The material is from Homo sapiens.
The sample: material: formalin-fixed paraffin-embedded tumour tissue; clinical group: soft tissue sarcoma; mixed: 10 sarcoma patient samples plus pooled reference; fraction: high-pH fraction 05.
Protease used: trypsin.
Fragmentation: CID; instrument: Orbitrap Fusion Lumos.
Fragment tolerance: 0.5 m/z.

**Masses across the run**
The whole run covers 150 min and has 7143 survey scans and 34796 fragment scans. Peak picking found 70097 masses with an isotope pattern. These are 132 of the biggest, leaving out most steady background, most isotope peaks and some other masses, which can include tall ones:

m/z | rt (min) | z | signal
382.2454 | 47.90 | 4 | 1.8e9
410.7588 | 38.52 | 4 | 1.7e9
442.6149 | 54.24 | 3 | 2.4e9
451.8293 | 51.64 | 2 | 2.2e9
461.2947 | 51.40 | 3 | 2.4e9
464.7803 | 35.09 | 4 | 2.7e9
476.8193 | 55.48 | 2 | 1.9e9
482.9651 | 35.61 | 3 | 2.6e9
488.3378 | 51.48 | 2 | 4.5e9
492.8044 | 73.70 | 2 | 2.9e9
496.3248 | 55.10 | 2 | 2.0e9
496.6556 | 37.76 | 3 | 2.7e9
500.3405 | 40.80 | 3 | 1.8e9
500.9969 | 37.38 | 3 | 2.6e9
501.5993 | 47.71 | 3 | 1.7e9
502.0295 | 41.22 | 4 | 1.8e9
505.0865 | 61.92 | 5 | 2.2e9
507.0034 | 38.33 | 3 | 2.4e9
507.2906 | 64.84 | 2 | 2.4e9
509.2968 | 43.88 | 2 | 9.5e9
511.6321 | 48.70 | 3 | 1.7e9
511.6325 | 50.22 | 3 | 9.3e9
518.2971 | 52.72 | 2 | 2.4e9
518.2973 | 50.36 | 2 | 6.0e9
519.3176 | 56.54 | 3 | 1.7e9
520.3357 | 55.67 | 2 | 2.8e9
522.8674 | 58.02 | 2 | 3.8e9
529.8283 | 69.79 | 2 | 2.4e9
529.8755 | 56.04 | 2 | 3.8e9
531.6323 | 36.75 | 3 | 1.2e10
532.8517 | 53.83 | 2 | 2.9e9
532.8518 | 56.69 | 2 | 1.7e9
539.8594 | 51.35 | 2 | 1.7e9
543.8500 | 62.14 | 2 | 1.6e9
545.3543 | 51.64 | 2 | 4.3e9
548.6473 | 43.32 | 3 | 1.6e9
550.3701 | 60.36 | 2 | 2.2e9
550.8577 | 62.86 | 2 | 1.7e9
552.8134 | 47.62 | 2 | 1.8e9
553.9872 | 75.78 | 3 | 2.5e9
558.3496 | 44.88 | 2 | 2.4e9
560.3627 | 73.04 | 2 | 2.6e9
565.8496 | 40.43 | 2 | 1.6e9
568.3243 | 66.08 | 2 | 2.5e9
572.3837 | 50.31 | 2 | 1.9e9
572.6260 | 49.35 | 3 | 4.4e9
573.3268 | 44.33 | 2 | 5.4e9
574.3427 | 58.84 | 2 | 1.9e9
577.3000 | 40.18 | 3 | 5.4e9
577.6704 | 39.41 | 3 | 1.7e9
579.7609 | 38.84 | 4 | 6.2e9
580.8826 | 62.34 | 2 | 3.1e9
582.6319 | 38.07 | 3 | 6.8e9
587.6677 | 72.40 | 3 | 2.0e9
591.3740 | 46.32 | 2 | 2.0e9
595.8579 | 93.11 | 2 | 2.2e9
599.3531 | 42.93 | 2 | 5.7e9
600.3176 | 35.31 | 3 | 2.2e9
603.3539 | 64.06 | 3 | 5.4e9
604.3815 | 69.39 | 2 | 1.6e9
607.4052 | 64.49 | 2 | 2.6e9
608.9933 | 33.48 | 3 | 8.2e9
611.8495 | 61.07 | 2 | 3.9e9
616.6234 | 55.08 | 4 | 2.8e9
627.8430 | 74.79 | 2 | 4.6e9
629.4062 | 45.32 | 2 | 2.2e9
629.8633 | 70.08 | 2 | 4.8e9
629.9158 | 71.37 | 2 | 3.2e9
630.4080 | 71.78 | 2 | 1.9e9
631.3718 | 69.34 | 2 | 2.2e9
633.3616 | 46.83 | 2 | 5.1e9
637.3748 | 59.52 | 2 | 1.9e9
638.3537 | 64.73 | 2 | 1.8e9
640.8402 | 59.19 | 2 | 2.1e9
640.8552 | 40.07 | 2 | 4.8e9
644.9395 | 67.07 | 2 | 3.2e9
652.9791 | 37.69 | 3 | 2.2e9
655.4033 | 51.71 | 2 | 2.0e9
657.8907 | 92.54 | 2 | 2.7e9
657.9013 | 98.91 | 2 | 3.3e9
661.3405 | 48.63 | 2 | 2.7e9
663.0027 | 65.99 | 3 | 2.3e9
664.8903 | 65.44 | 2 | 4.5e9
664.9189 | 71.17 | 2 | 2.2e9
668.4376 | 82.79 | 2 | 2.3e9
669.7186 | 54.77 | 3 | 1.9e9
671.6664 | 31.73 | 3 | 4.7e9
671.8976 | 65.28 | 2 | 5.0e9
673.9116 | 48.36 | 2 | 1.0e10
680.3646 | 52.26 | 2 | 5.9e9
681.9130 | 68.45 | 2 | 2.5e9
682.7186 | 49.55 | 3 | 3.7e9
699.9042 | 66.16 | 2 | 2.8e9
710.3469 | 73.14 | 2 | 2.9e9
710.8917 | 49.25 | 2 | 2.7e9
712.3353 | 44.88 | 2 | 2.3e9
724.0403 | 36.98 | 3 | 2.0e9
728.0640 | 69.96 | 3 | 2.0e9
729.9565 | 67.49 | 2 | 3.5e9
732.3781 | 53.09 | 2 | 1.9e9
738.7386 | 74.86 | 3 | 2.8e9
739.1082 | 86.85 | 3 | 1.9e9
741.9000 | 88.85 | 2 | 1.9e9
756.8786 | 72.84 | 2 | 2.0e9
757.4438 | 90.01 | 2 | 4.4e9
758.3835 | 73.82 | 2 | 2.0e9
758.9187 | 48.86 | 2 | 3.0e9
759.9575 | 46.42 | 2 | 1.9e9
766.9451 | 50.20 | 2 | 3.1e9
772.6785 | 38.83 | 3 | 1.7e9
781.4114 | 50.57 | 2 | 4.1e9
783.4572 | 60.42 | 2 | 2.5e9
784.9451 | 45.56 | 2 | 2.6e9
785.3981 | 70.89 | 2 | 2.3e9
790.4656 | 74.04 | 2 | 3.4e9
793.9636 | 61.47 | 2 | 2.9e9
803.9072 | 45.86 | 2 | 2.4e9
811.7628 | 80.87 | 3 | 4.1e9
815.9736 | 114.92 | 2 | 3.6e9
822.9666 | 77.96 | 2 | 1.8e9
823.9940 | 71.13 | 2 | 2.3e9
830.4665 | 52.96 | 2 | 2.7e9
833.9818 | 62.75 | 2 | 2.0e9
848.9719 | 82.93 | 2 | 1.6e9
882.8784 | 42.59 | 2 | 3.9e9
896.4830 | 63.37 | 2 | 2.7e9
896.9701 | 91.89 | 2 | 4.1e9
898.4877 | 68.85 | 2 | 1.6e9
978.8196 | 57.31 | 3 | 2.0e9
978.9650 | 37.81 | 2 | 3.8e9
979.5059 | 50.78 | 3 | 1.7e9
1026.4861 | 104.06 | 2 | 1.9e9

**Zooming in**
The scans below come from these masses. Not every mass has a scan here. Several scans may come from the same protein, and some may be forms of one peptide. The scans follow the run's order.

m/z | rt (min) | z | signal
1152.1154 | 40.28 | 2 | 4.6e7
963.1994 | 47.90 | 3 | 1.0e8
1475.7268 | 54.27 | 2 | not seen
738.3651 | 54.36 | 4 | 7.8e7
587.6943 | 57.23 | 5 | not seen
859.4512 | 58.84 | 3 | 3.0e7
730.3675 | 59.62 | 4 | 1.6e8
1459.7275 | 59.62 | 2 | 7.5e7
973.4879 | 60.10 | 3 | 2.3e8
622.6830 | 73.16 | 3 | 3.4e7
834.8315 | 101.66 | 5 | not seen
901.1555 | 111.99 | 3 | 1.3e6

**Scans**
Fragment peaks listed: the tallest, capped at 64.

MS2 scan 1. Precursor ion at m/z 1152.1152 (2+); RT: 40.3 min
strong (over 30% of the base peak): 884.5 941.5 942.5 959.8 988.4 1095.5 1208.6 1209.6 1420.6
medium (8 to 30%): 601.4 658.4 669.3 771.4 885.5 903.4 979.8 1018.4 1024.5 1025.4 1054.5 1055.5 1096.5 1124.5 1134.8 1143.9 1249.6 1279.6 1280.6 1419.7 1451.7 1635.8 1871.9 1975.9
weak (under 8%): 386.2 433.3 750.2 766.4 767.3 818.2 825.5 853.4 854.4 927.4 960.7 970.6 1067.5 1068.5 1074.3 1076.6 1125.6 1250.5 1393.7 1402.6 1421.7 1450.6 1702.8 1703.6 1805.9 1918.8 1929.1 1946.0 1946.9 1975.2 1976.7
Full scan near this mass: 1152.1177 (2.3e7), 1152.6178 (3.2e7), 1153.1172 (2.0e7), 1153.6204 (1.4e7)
What each peak is: 386.2: b(2), 433.3: y(2), 601.4: y(4), 658.4: y(5), 669.3: b(5), 766.4: b(6), 771.4: y(6), 818.2: y(16) 2+, 825.5: a(7), 853.4: b(7), 884.5: y(7), 885.5: y(7) M+1, 903.4: y(18) 2+, 941.5: y(8), 942.5: y(8) M+1, 959.8: y(19) 2+, 988.4: y(20) 2+, 1024.5: b(9), 1054.5: y(9), 1067.5: a(10), 1095.5: b(10), 1096.5: b(10) M+1, 1124.5: a(11), 1143.9: precursor-NH3 2+, 1208.6: y(11), 1249.6: b(12), 1250.5: b(12) M+1, 1279.6: y(12), 1393.7: y(13), 1402.6: b(14)-NH3, 1419.7: b(14), 1450.6: y(14), 1702.8: b(17)
Possible peptides:
1) (tmt)-VGP(ox)P(ox)GPSGNAGPP(ox)GP(ox)P(ox)GPAGK(tmt) | low
2) (tmt)-VGPP(ox)GP(ox)SGNAGPP(ox)GP(ox)P(ox)GPAGK(tmt) | very low
Protein: Collagen alpha-1(I) chain (COL1A1, P02452), if the peptide is right

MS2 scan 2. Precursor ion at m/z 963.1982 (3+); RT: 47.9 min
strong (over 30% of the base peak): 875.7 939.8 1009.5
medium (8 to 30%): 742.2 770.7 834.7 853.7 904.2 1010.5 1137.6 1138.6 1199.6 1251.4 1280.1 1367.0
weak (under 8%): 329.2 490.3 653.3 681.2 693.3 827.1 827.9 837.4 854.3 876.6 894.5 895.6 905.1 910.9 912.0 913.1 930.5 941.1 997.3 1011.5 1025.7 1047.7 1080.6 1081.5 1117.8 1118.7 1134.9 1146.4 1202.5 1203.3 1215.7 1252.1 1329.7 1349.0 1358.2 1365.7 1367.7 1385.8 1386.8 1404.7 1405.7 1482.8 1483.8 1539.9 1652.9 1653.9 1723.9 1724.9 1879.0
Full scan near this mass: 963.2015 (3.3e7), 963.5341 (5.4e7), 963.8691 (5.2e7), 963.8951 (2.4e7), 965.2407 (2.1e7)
What each peak is: 329.2: b(1), 490.3: y(3), 653.3: b(5), 693.3: b(14)-H2O 2+, 742.2: b(15)-H2O 2+, 827.1: b(17)-H2O 2+, 834.7: y(23) 3+, 837.4: b(7), 894.5: b(8), 895.6: b(8) M+1, 1137.6: y(21)-H2O 2+, 1199.6: b(22) 2+, 1203.3: y(22) 2+, 1215.7: b(12)-H2O, 1251.4: y(23) 2+, 1280.1: y(24) 2+, 1329.7: b(13)-NH3, 1385.8: b(14)-H2O, 1386.8: b(14)-H2O M+1, 1482.8: b(15)-H2O, 1652.9: b(17)-H2O, 1653.9: b(17)-H2O M+1
Possible peptides:
1) (tmt)-VGPP(ox)GPSGNAGPP(ox)GPP(ox)GP(ox)AGK(tmt)EGGK(tmt) | low
2) (tmt)-VGPP(ox)GPSGNAGPP(ox)GP(ox)P(ox)GPAGK(tmt)EGGK(tmt) | very low
Protein: Collagen alpha-1(I) chain (COL1A1, P02452), if the peptide is right

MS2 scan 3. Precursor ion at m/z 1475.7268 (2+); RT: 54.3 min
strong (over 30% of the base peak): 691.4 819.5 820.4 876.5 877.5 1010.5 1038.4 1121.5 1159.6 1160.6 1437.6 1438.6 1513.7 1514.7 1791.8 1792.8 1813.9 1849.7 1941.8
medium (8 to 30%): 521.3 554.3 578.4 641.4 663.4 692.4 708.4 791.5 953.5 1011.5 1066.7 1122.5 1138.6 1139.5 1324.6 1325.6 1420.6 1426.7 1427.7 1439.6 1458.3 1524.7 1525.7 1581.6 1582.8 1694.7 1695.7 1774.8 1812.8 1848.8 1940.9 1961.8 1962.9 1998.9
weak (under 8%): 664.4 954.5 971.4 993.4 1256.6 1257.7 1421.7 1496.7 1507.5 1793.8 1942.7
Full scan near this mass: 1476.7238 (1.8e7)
What each peak is: 521.3: b(3), 554.3: y(6), 578.4: b(4), 641.4: y(7), 663.4: a(5), 691.4: b(5), 692.4: b(5) M+1, 791.5: a(6) or y(18) 2+, 819.5: b(6), 820.4: b(6) M+1, 876.5: b(7), 877.5: b(7) M+1, 953.5: y(11), 954.5: y(11) M+1, 971.4: b(8)-H2O, 993.4: y(12)-NH3, 1010.5: y(12), 1011.5: y(12) M+1, 1038.4: y(23) 2+, 1066.7: y(24) 2+, 1121.5: y(13)-NH3 or y(25)-H2O 2+, 1138.6: y(13), 1139.5: y(13) M+1, 1159.6: b(10), 1160.6: b(10) M+1, 1256.6: b(11), 1324.6: y(15), 1325.6: y(15) M+1, 1420.6: y(16)-NH3, 1421.7: y(16)-NH3 M+1, 1426.7: b(13), 1437.6: y(16), 1496.7: b(14)-NH3, 1507.5: y(17)-NH3, 1513.7: b(14), 1514.7: b(14) M+1, 1524.7: y(17), 1525.7: y(17) M+1, 1581.6: y(18), 1582.8: y(18) M+1, 1694.7: y(19), 1695.7: y(19) M+1, 1774.8: y(20)-NH3, 1791.8: y(20), 1792.8: y(20) M+1, 1812.8: b(17), 1848.8: y(21), 1940.9: b(18), 1961.8: y(22)
Possible peptides:
1) (tmt)-GFSGLQGP(ox)P(ox)GPP(ox)GSP(ox)GEQGPSGASGPAGPR | medium
Protein: Collagen alpha-1(I) chain (COL1A1, P02452), if the peptide is right

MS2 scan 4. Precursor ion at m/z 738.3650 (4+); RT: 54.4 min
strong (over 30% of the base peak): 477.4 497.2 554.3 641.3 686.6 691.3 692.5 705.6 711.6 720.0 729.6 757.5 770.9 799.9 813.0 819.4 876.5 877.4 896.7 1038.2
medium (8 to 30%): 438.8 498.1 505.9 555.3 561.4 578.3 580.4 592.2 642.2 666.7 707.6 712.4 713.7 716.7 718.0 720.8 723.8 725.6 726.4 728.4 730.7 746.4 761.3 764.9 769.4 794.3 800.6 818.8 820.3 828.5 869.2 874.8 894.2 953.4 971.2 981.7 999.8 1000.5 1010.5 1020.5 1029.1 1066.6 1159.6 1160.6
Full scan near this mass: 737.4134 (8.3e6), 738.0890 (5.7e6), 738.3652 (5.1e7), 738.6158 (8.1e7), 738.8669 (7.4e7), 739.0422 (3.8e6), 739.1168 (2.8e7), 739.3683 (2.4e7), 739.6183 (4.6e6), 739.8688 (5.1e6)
What each peak is: 477.4: y(11) 2+, 497.2: y(5), 498.1: y(5) M+1, 505.9: y(12) 2+, 554.3: y(6), 555.3: y(6) M+1, 578.3: b(4), 641.3: y(7), 642.2: y(7) M+1, 691.3: b(5), 712.4: y(8), 769.4: y(9), 819.4: b(6), 820.3: b(6) M+1, 876.5: b(7), 877.4: b(7) M+1, 896.7: y(20) 2+, 953.4: y(11), 971.2: b(18) 2+, 981.7: y(22) 2+, 1010.5: y(12), 1038.2: y(23) 2+, 1066.6: y(24) 2+, 1159.6: b(10)
Possible peptides:
1) (tmt)-GFSGLQGP(ox)P(ox)GPP(ox)GSP(ox)GEQGPSGASGPAGPR | very low
Protein: Collagen alpha-1(I) chain (COL1A1, P02452), if the peptide is right

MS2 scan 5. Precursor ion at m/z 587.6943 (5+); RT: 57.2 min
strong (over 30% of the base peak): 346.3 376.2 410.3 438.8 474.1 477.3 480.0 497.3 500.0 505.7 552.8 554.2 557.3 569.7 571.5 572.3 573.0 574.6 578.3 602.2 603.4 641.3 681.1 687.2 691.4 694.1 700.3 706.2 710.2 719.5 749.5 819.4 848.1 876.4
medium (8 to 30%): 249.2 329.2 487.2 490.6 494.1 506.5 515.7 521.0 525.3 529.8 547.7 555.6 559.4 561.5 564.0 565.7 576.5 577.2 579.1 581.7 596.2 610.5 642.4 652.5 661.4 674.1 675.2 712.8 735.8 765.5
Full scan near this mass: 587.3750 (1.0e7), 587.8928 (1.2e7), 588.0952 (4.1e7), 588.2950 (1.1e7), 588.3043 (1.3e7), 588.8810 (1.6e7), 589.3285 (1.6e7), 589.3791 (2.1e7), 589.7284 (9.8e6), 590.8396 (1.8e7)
What each peak is: 249.2: y(5) 2+, 329.2: y(3), 497.3: y(5), 554.2: y(6), 578.3: b(4), 579.1: b(4) M+1, 641.3: y(7), 642.4: y(7) M+1, 691.4: b(5), 719.5: y(16) 2+, 819.4: b(6), 848.1: y(19) 2+, 876.4: b(7)
Possible peptides:
1) (tmt)-GFSGLQGPP(ox)GPP(ox)GSP(ox)GEQGPSGASGPAGPR | medium
Protein: Collagen alpha-1(I) chain (COL1A1, P02452), if the peptide is right

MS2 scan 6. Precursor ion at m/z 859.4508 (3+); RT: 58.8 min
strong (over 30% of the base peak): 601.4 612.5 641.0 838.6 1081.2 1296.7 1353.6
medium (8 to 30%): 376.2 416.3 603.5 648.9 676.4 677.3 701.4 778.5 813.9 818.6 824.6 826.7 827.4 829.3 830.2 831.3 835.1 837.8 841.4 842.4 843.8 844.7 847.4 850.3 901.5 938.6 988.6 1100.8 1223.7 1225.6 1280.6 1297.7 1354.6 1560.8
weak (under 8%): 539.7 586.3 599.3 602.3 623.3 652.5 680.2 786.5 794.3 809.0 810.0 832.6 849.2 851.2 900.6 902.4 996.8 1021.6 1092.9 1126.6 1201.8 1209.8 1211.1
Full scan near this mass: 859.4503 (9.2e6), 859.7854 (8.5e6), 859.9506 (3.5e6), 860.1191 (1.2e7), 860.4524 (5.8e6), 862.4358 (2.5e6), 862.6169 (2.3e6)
What each peak is: 376.2: y(1), 416.3: b(2), 586.3: b(4), 601.4: y(4), 602.3: y(4) M+1, 612.5: y(11) 2+, 641.0: y(12) 2+, 648.9: b(12) 2+, 676.4: y(13) 2+, 677.3: b(13) 2+, 778.5: y(15) 2+, 786.5: y(6), 813.9: y(16) 2+, 829.3: b(17)-H2O 2+, 838.6: b(17) 2+, 901.5: y(7), 902.4: y(7) M+1, 938.6: y(19)-H2O 2+, 988.6: b(20) 2+, 1021.6: b(9), 1081.2: y(22) 2+, 1100.8: b(23) 2+, 1126.6: y(10), 1223.7: y(11), 1225.6: b(11), 1280.6: y(12), 1296.7: b(12), 1297.7: b(12) M+1, 1353.6: b(13), 1354.6: b(13) M+1
Possible peptides:
1) (tmt)-GEP(ox)GPP(ox)GPAGFAGPPGADGQPGAK(tmt) | low
2) (tmt)-GEP(ox)GPPGP(ox)AGFAGPPGADGQPGAK(tmt) | very low
Protein: Collagen alpha-1(I) chain (COL1A1, P02452), if the peptide is right

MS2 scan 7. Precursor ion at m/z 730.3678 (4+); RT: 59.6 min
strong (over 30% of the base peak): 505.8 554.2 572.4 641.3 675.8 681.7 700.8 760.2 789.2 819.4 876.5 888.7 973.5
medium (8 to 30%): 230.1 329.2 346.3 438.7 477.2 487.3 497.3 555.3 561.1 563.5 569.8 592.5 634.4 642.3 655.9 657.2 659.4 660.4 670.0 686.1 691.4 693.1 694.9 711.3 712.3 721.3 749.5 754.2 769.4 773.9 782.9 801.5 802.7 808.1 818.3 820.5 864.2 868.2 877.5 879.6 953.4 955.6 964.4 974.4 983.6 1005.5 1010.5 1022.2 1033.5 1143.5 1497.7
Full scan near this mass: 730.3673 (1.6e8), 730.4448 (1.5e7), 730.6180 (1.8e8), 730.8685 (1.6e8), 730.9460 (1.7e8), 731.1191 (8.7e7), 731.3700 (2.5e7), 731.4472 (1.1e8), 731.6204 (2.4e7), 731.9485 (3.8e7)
What each peak is: 329.2: y(3), 346.3: b(5) 2+, 477.2: y(11) 2+, 497.3: y(5), 505.8: y(12) 2+, 554.2: y(6), 555.3: y(6) M+1, 569.8: y(13) 2+, 572.4: b(10) 2+, 634.4: y(14) 2+, 641.3: y(7), 642.3: y(7) M+1, 691.4: b(5), 711.3: y(16) 2+, 712.3: y(8), 749.5: b(14) 2+, 769.4: y(9), 801.5: b(6)-H2O, 802.7: b(6)-H2O M+1, 819.4: b(6), 820.5: b(6) M+1, 876.5: b(7), 877.5: b(7) M+1, 879.6: y(20)-H2O 2+, 888.7: y(20) 2+, 953.4: y(11), 964.4: y(22)-H2O 2+, 973.5: b(8) or y(22) 2+, 983.6: b(19) 2+, 1010.5: y(12), 1022.2: y(23) 2+, 1143.5: b(10), 1497.7: b(14)
Possible peptides:
1) (tmt)-GFSGLQGPP(ox)GPP(ox)GSPGEQGPSGASGPAGPR | medium
Protein: Collagen alpha-1(I) chain (COL1A1, P02452), if the peptide is right

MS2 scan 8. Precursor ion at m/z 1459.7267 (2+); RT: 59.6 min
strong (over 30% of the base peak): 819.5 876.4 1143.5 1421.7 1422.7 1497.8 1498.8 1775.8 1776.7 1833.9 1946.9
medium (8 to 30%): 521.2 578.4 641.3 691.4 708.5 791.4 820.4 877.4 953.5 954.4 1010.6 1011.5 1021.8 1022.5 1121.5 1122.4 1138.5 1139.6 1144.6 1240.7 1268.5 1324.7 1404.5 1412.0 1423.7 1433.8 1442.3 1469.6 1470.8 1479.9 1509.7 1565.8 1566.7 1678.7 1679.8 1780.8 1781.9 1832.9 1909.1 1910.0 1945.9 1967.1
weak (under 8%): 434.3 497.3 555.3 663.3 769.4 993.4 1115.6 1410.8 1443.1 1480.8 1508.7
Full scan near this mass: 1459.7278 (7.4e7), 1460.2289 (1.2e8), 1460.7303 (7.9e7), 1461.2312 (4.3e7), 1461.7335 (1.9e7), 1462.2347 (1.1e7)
What each peak is: 434.3: b(2), 497.3: y(5), 521.2: b(3), 578.4: b(4), 641.3: y(7), 663.3: a(5), 691.4: b(5), 769.4: y(9), 791.4: a(6), 819.5: b(6), 820.4: b(6) M+1, 876.4: b(7), 877.4: b(7) M+1, 953.5: y(11), 993.4: y(12)-NH3, 1010.6: y(12), 1011.5: y(12) M+1, 1115.6: a(10), 1121.5: y(13)-NH3, 1122.4: y(13)-NH3 M+1, 1138.5: y(13), 1139.6: y(13) M+1, 1143.5: b(10), 1144.6: b(10) M+1, 1240.7: b(11), 1324.7: y(15), 1410.8: b(13), 1421.7: y(16), 1422.7: y(16) M+1, 1469.6: a(14), 1497.8: b(14), 1498.8: b(14) M+1, 1508.7: y(17), 1565.8: y(18), 1566.7: y(18) M+1, 1678.7: y(19), 1775.8: y(20), 1776.7: y(20) M+1, 1780.8: b(17), 1781.9: b(17) M+1, 1832.9: y(21), 1909.1: b(18), 1945.9: y(22)
Possible peptides:
1) (tmt)-GFSGLQGPP(ox)GPP(ox)GSPGEQGPSGASGPAGPR | medium
Protein: Collagen alpha-1(I) chain (COL1A1, P02452), if the peptide is right

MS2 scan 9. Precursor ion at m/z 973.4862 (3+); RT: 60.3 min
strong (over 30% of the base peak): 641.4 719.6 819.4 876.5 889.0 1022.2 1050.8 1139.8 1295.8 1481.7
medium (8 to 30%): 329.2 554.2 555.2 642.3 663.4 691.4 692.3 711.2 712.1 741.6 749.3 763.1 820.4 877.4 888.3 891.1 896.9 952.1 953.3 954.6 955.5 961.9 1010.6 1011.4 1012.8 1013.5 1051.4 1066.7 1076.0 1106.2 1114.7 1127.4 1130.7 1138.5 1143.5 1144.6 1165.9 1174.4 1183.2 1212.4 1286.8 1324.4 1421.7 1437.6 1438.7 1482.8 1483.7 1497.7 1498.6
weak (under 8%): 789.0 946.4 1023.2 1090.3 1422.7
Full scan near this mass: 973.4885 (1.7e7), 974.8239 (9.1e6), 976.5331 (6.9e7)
What each peak is: 329.2: y(3), 554.2: y(6), 641.4: y(7), 642.3: y(7) M+1, 691.4: b(5), 719.6: y(16) 2+, 763.1: y(17) 2+, 789.0: b(15)-H2O 2+, 819.4: b(6), 820.4: b(6) M+1, 876.5: b(7), 877.4: b(7) M+1, 888.3: y(20) 2+, 891.1: b(17) 2+, 953.3: y(11), 1010.6: y(12), 1011.4: y(12) M+1, 1022.2: y(23) 2+, 1050.8: y(24) 2+, 1066.7: b(21)-H2O 2+, 1076.0: b(21) 2+, 1114.7: y(25) 2+, 1130.7: b(23)-H2O 2+, 1138.5: y(13), 1139.8: b(23) 2+, 1143.5: b(10), 1144.6: b(10) M+1, 1183.2: b(24) 2+, 1295.8: b(27) 2+, 1324.4: b(28) 2+ or y(15), 1437.6: y(16), 1481.7: b(14), 1482.8: b(14) M+1
Possible peptides:
1) (tmt)-GFSGLQGPP(ox)GPPGSP(ox)GEQGPSGASGPAGPR | very low
2) (tmt)-GFSGLQGPP(ox)GPP(ox)GSPGEQGPSGASGPAGPR | very low
3) (tmt)-GFSGLQGPPGPP(ox)GSP(ox)GEQGPSGASGPAGPR | very low
Protein: Collagen alpha-1(I) chain (COL1A1, P02452), if the peptide is right

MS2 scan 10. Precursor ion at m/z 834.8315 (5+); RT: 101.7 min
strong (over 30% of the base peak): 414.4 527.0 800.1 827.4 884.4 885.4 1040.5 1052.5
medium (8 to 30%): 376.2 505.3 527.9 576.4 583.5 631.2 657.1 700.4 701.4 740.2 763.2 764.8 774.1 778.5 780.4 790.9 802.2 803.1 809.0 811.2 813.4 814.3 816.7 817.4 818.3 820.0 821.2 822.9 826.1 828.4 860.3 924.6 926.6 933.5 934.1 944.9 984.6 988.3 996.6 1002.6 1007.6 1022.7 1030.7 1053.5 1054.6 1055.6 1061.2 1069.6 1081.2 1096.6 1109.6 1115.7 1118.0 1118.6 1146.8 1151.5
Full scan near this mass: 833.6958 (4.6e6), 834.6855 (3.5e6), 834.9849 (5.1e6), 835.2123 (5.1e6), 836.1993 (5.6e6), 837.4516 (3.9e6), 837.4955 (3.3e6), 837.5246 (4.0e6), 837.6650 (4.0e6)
What each peak is: 376.2: y(1), 414.4: y(5) 2+ or b(7) 2+, 505.3: y(2), 527.0: y(7) 2+, 583.5: y(8) 2+, 631.2: b(5), 774.1: y(11) 2+, 827.4: y(5) or b(7), 884.4: b(8), 885.4: b(8) M+1, 1052.5: y(7), 1053.5: y(7) M+1, 1061.2: y(17) 2+, 1151.5: b(11)
Possible peptides:
1) (tmt)-TGDAGPVGPP(ox)GPP(ox)GP(ox)P(ox)GPPGPPSAGFDFSFLPQPPQEK(tmt) | very low
2) (tmt)-TGDAGPVGPP(ox)GP(ox)P(ox)GPP(ox)GPPGPPSAGFDFSFLPQPPQEK(tmt) | very low
3) (tmt)-TGDAGPVGPP(ox)GPP(ox)GP(ox)PGPP(ox)GPPSAGFDFSFLPQPPQEK(tmt) | very low
4) (tmt)-TGDAGPVGPP(ox)GP(ox)P(ox)GPPGPP(ox)GPPSAGFDFSFLPQPPQEK(tmt) | very low
Protein: Collagen alpha-1(I) chain (COL1A1, P02452), if the peptide is right

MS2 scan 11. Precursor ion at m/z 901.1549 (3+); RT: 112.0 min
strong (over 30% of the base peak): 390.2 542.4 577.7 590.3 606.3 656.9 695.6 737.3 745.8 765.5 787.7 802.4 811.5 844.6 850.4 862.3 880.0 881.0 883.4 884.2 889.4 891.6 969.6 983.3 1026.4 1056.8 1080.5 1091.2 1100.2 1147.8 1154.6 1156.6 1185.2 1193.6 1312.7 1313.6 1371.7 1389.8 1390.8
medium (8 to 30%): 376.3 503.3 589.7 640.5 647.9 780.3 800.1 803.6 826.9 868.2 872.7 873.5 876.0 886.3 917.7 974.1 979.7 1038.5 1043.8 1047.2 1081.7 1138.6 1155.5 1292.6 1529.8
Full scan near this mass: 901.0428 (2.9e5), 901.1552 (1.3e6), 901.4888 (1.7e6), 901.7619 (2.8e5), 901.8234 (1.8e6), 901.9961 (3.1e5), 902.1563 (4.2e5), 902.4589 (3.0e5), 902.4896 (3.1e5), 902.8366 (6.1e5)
What each peak is: 390.2: y(4), 503.3: y(5), 590.3: y(6), 640.5: b(4), 647.9: b(12)-H2O 2+, 656.9: b(12) 2+, 695.6: y(13) 2+, 737.3: y(7), 745.8: y(14) 2+, 802.4: b(15)-H2O 2+, 811.5: b(15) 2+, 850.4: y(8), 862.3: b(16) 2+, 917.7: b(17)-H2O 2+, 969.6: b(7), 974.1: b(18)-H2O 2+, 979.7: y(9), 983.3: b(18) 2+, 1026.4: b(8), 1056.8: b(19) 2+, 1080.5: y(10), 1091.2: b(20)-H2O 2+, 1100.2: b(20) 2+, 1154.6: b(10), 1155.5: b(10) M+1, 1156.6: b(21) 2+, 1185.2: b(22) 2+, 1193.6: y(11), 1292.6: y(12), 1312.7: b(12), 1313.6: b(12) M+1, 1389.8: y(13), 1390.8: y(13) M+1, 1529.8: y(15)-H2O
Possible peptides:
1) (tmt)-LAPEEEAGGAGTPVITEIFSLGGTR | high
Protein: Methyl-CpG-binding domain protein 1 (MBD1, Q9UIS9)

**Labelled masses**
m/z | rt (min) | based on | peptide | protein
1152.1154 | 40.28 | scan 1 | (tmt)-VGP(ox)P(ox)GPSGNAGPP(ox)GP(ox)P(ox)GPAGK(tmt) (uncertain) | COL1A1, if the peptide is right
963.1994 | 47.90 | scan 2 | (tmt)-VGPP(ox)GPSGNAGPP(ox)GPP(ox)GP(ox)AGK(tmt)EGGK(tmt) (only a guess) | COL1A1, if the peptide is right
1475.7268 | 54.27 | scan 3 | (tmt)-GFSGLQGP(ox)P(ox)GPP(ox)GSP(ox)GEQGPSGASGPAGPR (uncertain) | COL1A1, if the peptide is right
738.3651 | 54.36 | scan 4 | (tmt)-GFSGLQGP(ox)P(ox)GPP(ox)GSP(ox)GEQGPSGASGPAGPR (only a guess) | COL1A1, if the peptide is right
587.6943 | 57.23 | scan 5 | (tmt)-GFSGLQGPP(ox)GPP(ox)GSP(ox)GEQGPSGASGPAGPR (uncertain) | COL1A1, if the peptide is right
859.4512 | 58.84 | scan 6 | (tmt)-GEP(ox)GPP(ox)GPAGFAGPPGADGQPGAK(tmt) (uncertain) | COL1A1, if the peptide is right
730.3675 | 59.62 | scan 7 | (tmt)-GFSGLQGPP(ox)GPP(ox)GSPGEQGPSGASGPAGPR (uncertain) | COL1A1, if the peptide is right
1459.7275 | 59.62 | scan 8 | (tmt)-GFSGLQGPP(ox)GPP(ox)GSPGEQGPSGASGPAGPR (uncertain) | COL1A1, if the peptide is right
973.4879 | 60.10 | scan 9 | (tmt)-GFSGLQGPP(ox)GPPGSP(ox)GEQGPSGASGPAGPR (only a guess) | COL1A1, if the peptide is right
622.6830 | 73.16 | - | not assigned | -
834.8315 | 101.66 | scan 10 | (tmt)-TGDAGPVGPP(ox)GPP(ox)GP(ox)P(ox)GPPGPPSAGFDFSFLPQPPQEK(tmt) (only a guess) | COL1A1, if the peptide is right
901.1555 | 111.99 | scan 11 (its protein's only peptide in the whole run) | (tmt)-LAPEEEAGGAGTPVITEIFSLGGTR | MBD1 (rests on one peptide)